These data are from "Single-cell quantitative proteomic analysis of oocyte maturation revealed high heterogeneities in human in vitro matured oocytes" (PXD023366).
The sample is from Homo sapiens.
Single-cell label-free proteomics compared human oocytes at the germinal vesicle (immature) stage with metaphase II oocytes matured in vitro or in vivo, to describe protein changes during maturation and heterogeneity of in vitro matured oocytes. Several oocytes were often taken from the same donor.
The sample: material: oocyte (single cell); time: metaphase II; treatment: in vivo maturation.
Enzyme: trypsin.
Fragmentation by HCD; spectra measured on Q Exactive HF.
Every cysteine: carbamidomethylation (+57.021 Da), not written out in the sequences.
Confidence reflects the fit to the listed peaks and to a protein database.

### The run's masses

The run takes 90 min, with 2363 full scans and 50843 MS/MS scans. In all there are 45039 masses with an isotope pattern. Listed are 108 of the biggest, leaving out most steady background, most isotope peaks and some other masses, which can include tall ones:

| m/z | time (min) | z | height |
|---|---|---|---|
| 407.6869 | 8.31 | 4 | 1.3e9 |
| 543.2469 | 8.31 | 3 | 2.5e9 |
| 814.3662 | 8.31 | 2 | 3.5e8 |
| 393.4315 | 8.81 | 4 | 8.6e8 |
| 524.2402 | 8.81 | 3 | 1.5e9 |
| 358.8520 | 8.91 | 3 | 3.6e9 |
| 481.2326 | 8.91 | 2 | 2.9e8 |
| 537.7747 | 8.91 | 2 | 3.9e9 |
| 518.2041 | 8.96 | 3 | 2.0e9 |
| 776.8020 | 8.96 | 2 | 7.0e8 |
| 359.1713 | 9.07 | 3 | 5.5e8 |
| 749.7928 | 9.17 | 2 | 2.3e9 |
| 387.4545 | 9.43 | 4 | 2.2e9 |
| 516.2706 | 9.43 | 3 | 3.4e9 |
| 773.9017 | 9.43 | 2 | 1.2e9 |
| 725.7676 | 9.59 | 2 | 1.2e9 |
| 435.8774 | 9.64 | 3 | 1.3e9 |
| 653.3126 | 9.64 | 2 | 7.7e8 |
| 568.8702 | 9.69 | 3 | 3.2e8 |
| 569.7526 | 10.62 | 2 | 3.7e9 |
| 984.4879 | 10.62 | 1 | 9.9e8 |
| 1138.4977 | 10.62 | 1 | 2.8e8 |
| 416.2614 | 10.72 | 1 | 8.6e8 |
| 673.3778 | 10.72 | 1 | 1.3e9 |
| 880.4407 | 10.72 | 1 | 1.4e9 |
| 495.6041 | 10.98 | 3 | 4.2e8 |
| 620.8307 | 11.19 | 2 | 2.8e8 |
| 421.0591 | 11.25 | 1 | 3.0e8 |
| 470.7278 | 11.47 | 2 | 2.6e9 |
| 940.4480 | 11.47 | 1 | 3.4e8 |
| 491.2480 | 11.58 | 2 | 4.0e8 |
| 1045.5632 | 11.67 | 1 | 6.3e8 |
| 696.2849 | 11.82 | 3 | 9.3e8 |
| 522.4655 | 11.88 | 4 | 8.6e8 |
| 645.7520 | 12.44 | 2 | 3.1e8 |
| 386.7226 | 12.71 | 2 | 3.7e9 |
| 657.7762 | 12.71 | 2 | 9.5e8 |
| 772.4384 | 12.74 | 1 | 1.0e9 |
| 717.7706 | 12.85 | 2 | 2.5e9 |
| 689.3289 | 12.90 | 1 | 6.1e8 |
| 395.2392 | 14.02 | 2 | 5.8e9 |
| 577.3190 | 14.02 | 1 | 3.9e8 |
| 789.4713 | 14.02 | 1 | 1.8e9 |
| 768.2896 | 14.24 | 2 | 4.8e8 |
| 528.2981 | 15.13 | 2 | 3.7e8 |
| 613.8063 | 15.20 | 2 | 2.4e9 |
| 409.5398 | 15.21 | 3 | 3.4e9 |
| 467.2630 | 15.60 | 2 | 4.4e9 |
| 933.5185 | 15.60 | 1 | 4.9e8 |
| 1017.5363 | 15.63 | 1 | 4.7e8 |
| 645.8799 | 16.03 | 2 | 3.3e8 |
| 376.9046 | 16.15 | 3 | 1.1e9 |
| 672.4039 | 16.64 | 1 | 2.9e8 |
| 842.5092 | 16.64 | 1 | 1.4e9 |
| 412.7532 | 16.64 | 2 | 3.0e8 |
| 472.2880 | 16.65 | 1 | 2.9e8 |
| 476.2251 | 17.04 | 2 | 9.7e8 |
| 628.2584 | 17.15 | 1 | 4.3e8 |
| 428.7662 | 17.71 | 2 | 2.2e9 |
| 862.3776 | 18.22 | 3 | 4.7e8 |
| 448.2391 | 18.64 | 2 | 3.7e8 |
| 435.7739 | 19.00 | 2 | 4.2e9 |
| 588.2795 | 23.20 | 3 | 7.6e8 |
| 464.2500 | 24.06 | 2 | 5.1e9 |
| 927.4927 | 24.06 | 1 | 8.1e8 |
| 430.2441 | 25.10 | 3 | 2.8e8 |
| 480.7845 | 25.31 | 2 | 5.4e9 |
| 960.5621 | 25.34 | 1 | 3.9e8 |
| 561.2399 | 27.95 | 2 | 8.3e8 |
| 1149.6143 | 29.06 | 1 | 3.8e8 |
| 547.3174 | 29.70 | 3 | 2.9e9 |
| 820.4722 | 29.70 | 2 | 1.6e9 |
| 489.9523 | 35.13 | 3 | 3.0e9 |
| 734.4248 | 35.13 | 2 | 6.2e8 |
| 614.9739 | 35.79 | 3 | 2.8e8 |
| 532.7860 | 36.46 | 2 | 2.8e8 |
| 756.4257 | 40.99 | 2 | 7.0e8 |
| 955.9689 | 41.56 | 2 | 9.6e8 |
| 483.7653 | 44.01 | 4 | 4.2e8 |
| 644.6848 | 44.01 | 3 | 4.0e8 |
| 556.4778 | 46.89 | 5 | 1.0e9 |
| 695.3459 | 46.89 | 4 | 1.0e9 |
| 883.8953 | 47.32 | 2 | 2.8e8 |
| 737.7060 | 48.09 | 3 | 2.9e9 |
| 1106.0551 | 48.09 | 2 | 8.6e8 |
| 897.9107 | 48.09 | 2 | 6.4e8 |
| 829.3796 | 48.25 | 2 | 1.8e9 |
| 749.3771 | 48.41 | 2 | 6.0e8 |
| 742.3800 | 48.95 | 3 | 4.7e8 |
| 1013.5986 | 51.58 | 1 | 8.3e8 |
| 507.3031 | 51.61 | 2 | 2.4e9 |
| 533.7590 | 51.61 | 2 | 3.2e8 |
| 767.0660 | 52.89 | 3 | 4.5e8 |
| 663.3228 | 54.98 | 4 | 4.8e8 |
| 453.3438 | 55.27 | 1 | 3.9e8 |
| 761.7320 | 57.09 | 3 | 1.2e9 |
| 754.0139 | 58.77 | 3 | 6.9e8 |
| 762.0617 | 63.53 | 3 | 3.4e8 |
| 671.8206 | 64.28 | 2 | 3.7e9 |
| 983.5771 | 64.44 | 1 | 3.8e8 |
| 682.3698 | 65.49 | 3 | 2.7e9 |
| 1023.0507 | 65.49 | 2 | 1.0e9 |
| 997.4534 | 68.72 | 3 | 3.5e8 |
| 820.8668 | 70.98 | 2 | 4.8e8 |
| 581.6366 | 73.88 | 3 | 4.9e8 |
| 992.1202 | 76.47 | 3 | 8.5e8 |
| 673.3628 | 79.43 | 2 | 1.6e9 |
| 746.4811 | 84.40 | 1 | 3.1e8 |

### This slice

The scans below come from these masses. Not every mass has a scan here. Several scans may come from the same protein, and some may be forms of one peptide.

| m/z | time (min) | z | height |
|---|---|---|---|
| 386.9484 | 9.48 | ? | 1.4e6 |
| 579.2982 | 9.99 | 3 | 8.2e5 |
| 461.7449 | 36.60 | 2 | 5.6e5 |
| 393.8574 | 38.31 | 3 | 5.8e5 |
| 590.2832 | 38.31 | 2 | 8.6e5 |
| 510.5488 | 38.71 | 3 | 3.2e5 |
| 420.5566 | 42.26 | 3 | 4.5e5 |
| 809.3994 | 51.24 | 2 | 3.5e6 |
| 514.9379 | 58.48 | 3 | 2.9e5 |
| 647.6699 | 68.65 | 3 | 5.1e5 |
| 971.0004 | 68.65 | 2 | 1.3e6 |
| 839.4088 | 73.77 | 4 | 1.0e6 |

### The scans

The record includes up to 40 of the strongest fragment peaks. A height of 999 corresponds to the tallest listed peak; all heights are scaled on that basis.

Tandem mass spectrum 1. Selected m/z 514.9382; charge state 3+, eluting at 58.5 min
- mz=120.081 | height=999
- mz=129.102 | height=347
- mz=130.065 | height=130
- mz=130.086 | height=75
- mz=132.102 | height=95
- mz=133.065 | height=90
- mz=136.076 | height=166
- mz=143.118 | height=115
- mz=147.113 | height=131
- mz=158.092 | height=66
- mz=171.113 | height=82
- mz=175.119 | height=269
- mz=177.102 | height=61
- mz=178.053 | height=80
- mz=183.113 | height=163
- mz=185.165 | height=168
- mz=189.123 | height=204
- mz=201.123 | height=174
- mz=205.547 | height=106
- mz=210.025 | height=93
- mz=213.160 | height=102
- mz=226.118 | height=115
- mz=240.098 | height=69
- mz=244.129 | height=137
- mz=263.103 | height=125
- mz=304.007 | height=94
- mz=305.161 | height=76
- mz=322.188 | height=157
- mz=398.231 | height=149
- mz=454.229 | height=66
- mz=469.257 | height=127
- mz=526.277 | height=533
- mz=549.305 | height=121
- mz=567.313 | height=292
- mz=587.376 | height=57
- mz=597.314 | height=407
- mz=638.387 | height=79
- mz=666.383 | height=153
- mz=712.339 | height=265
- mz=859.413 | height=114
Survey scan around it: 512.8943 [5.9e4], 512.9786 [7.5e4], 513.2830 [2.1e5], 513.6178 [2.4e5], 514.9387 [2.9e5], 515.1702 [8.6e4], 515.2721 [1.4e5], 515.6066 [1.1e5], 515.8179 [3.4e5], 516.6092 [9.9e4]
Marked peaks:
y1 +R	175.12
y2 +F	322.19
y3 +F	469.26
y4 +G	526.28
y5 +A	597.31
y6 +D	712.34
y7 +F	859.41
y1-NH3	158.09
y2-NH3	305.16
b4-H2O	454.23
b5-H2O	567.31
b6-H2O	666.38
a2	201.12
IV-CO internal	185.17
IV internal	213.16
DK internal	244.13
FD internal	263.10
immonium F	120.08
Candidate sequences:
1) EVDKIVFDAGFFR | very high

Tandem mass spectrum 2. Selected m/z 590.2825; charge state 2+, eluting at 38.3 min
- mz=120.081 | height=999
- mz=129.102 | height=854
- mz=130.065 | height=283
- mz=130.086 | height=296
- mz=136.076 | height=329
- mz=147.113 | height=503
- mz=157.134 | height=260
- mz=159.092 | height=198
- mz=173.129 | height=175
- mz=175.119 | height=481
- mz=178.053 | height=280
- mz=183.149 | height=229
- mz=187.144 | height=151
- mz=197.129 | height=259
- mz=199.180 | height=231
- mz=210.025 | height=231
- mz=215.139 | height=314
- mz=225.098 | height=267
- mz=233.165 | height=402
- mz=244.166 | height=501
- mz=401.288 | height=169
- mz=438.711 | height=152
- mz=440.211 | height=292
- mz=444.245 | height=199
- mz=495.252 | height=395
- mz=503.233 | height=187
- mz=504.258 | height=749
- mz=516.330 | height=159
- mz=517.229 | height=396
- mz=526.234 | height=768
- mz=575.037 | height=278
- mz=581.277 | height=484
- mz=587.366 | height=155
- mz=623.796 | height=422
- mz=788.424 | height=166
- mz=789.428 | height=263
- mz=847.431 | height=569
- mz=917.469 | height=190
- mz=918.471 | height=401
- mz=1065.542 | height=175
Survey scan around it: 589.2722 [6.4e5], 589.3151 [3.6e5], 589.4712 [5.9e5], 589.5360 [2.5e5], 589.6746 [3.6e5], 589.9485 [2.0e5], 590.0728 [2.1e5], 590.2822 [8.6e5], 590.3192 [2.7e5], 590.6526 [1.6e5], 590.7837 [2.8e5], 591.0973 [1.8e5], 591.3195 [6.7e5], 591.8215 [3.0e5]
Marked peaks:
y1 +K	147.11
y9^2	526.23
b4	444.25
b9^2	517.23
y1-H2O	129.10
y1-NH3	130.09
p-H2O^2	581.28
Candidate sequences:
1) KDISAMEEEK | high

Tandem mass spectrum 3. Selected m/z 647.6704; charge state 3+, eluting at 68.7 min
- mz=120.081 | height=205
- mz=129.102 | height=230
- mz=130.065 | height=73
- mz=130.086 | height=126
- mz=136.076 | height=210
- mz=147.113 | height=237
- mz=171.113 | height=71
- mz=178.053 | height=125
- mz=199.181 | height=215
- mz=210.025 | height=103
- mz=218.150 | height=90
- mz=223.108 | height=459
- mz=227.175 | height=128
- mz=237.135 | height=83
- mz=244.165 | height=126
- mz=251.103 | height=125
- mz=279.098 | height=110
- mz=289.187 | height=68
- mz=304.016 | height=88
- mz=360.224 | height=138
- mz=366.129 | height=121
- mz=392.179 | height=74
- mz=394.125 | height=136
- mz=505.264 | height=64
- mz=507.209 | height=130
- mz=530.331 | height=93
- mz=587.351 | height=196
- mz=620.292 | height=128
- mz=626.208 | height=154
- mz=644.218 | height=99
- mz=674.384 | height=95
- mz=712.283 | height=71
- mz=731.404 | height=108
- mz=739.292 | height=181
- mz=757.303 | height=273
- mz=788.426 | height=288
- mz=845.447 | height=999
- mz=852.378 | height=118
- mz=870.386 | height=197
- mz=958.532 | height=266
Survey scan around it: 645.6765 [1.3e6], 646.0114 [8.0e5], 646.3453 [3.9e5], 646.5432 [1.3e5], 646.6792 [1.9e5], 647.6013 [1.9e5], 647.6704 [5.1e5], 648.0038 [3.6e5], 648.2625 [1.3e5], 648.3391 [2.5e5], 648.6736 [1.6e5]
Marked peaks:
y1 +K	147.11
y2 +A	218.15
y3 +A	289.19
y4 +A	360.22
y6 +GL	530.33
y7 +G	587.35
y8 +S	674.38
y9 +G	731.40
y10 +G	788.43
y11 +G	845.45
y12 +I	958.53
b2 +SY	251.10
b3 +D	366.13
b5 +YD	644.22
b6 +L	757.30
b7 +I	870.39
y1-H2O	129.10
y1-NH3	130.09
b5-H2O	626.21
b6-H2O	739.29
b7-H2O	852.38
a2	223.11
IG internal	171.11
LI-CO internal	199.18
LI internal	227.18
YD internal	279.10
YDL internal	392.18
DYD internal	394.13
YDLI internal	505.26
DYDL internal	507.21
immonium Y	136.08
Candidate sequences:
1) SYDYDLIIIGGGSGGLAAAK | very high

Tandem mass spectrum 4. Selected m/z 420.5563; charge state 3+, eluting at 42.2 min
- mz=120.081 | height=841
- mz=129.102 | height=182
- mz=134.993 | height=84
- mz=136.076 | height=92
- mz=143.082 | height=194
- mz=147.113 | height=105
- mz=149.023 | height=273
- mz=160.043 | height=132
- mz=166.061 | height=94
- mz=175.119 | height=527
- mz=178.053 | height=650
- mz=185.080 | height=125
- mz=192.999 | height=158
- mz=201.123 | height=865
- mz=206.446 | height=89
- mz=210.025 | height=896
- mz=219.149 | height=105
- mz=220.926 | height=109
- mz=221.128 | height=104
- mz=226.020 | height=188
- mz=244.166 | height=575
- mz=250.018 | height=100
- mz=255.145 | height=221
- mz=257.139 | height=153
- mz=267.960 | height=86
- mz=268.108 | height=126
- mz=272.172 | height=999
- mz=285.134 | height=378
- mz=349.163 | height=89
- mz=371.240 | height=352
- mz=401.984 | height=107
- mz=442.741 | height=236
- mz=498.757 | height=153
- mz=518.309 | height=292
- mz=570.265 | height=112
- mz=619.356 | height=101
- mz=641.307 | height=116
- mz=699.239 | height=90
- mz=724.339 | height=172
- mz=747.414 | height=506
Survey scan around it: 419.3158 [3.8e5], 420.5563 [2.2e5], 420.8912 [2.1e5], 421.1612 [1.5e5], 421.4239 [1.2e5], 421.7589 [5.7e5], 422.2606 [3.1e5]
Marked peaks:
y1 +R	175.12
y2 +P	272.17
y3 +V	371.24
y4 +F	518.31
y5 +T	619.36
y7 +GA	747.41
y8^2 +H	442.74
b5	570.27
b6 +A	641.31
y2-NH3	255.15
b7-H2O	724.34
a2	201.12
FH-CO internal	257.14
FH internal	285.13
immonium F	120.08
Candidate sequences:
1) DLFHGATFVPR | very high

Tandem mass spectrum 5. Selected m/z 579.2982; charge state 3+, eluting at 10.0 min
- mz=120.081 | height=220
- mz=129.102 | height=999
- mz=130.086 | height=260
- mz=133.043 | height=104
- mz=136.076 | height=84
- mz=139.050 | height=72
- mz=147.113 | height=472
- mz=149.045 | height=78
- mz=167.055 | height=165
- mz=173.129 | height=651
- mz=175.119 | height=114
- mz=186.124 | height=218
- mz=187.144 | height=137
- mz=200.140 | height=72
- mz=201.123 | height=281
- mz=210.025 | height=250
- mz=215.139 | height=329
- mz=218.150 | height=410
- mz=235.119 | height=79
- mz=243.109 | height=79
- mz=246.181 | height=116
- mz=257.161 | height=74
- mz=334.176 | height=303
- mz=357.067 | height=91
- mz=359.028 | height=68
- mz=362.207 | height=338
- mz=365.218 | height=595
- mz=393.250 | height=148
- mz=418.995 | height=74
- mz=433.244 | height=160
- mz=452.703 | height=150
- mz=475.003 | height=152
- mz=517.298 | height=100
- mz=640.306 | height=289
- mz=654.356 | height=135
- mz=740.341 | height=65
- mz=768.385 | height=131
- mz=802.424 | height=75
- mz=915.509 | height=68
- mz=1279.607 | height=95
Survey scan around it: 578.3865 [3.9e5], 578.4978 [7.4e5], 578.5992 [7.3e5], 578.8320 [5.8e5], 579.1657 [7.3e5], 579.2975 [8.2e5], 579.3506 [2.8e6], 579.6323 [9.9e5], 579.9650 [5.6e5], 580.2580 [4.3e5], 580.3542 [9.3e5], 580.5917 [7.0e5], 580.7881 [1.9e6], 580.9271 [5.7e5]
Marked peaks:
y1 +K	147.11
y5	517.30
y6 +H	654.36
y11	1279.61
y11^2	640.31
y14^2 +AGK	768.39
b2 +SL	201.12
y1-H2O	129.10
y1-NH3	130.09
a2	173.13
AGK internal	257.16
immonium F	120.08
Candidate sequences:
1) SLAGKPEDFHHGIAEK | high

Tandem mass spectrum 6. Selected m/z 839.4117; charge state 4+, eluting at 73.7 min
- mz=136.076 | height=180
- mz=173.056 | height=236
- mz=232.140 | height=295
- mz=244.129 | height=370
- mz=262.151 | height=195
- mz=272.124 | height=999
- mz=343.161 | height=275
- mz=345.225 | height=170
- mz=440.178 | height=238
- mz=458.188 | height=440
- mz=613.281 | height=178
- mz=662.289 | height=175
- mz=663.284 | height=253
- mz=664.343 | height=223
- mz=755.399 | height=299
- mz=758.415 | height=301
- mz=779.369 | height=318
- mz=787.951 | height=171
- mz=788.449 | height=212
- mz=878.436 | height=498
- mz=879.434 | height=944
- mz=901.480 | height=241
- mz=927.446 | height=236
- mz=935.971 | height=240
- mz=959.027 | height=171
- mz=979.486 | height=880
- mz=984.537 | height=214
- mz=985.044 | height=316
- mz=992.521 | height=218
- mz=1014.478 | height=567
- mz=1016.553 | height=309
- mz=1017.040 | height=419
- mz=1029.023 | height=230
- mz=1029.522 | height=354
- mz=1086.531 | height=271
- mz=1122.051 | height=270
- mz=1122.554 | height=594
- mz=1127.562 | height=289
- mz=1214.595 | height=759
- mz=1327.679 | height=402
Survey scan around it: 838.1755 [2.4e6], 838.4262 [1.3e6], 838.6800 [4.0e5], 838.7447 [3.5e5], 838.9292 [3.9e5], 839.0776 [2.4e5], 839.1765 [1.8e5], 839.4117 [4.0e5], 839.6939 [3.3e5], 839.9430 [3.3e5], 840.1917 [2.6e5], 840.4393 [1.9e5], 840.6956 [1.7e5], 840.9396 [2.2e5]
Marked peaks:
y7	927.45
y8 +S	1014.48
y10 +LS	1214.60
y16^2	878.44
b4	440.18
b21^2	1127.56
immonium Y	136.08
Candidate sequences:
1) GTEKWSIVAESKVCNAVVTGLSSGQEYQFR plus an aluminium ion in place of three protons (+23.958 Da), site not determined | low

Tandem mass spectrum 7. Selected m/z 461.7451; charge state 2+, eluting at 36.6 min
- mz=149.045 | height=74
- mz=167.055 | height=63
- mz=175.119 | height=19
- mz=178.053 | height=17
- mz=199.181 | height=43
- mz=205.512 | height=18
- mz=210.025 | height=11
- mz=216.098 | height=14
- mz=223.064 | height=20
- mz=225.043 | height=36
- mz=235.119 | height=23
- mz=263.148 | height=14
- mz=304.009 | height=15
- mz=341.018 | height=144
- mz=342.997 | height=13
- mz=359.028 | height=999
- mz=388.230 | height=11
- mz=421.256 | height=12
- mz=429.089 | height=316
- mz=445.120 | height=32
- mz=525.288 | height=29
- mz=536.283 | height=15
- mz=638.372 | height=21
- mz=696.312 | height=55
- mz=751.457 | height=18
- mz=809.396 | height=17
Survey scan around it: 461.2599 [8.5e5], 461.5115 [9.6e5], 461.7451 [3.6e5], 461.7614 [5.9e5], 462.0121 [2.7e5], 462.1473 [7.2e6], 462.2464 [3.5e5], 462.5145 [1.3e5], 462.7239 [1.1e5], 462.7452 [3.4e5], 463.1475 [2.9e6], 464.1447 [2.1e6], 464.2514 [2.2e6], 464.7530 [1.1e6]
Marked peaks:
y1 +R	175.12
y3 +VF	421.26
y4 +D	536.28
y5 +C	696.31
y6 +L	809.40
a2	199.18
Candidate sequences:
1) LLCDVFR | high
Looks chimeric with: IPHVQGMSQILIHVNR (4+, m/z 461.26): y3 388.23, y4 525.29, y5 638.37, y6 751.46

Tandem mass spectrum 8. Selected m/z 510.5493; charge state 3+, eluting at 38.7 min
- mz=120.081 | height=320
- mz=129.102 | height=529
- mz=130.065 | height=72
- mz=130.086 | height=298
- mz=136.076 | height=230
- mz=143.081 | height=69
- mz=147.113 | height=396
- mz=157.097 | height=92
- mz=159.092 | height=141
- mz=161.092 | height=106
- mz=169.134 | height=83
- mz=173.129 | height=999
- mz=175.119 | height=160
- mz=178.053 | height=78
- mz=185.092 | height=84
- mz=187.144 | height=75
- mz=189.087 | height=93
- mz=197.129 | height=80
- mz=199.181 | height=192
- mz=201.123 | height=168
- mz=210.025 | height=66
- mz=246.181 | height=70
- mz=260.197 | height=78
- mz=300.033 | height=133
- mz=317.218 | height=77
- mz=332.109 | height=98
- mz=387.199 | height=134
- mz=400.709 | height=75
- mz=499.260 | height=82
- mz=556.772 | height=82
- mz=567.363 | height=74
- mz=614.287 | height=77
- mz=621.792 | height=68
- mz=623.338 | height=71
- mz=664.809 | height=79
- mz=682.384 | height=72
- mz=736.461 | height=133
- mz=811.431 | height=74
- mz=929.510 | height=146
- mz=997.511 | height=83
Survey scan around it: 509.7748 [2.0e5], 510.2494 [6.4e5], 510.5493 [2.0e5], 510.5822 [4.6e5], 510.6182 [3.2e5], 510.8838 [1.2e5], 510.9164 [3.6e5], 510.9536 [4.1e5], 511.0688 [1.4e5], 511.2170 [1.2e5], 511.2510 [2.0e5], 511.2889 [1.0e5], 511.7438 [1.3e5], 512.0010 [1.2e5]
Marked peaks: no assignments
Candidate sequences: no reliable match

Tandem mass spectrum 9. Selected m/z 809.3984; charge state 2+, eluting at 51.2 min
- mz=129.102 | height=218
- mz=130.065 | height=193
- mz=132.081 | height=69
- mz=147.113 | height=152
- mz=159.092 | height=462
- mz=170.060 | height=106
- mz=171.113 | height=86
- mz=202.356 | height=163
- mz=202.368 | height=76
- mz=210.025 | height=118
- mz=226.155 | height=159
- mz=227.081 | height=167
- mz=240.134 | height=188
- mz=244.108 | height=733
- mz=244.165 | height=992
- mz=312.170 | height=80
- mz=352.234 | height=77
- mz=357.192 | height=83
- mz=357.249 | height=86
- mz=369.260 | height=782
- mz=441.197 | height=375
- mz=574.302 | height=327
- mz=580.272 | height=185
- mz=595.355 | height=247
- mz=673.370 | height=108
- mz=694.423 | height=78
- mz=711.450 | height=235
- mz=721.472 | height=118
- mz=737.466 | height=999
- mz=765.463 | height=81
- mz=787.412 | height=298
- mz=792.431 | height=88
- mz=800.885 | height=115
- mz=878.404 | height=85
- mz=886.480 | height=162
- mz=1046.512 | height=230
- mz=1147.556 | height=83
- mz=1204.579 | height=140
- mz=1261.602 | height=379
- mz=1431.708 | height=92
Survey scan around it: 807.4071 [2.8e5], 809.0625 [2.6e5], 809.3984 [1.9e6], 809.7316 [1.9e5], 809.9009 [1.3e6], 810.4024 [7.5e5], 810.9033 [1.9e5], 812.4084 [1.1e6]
Marked peaks:
y1 +K	147.11
y2 +P	244.17
y3 +I	357.25
y5 +GC	574.30
y6 +V	673.37
y7 +N	787.41
y8 +V	886.48
y9 +C	1046.51
y10 +T	1147.56
y11 +G	1204.58
y12 +G	1261.60
y14 +GL	1431.71
b2 +WG	244.11
b3 +L	357.19
y1-H2O	129.10
y2-H2O	226.16
p-NH3^2	800.89
GL internal	171.11
immonium W	159.09
Candidate sequences:
1) WGLGGTCVNVGCIPK | very high

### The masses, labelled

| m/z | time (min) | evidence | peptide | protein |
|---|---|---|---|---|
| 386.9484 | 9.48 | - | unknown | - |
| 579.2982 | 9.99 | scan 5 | SLAGKPEDFHHGIAEK | NLRP14 |
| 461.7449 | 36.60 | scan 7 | LLCDVFR | NLRP14 |
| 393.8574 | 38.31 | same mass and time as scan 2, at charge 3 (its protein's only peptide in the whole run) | KDISAMEEEK | IFT81 (rests on one peptide) |
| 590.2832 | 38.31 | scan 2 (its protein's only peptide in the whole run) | KDISAMEEEK | IFT81 (rests on one peptide) |
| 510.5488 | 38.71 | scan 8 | unknown | - |
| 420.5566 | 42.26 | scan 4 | DLFHGATFVPR | MRPL38 |
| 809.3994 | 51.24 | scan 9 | WGLGGTCVNVGCIPK | TXNRD1 (or a close relative) |
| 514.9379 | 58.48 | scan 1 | EVDKIVFDAGFFR | DLGAP5 |
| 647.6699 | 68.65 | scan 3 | SYDYDLIIIGGGSGGLAAAK | TXNRD1 |
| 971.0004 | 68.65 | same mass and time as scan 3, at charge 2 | SYDYDLIIIGGGSGGLAAAK | TXNRD1 |
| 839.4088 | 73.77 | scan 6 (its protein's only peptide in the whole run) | GTEKWSIVAESKVCNAVVTGLSSGQEYQFR plus an aluminium ion in place of three protons (+23.958 Da), site not determined (only a guess) | TTN, if the peptide is right (rests on one peptide) |

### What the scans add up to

- Scans 3 and 9: 2 peptides of Thioredoxin reductase 1, cytoplasmic (TXNRD1, Q16881). These scans cover residues 160-179 and 203-217 of its 649 residues. 1 of the peptides could also come from a close relative.
- Scans 5 and 7: 2 peptides of NACHT, LRR and PYD domains-containing protein 14 (NLRP14, Q86W24). These scans cover residues 142-157 and 919-925 of its 1093 residues.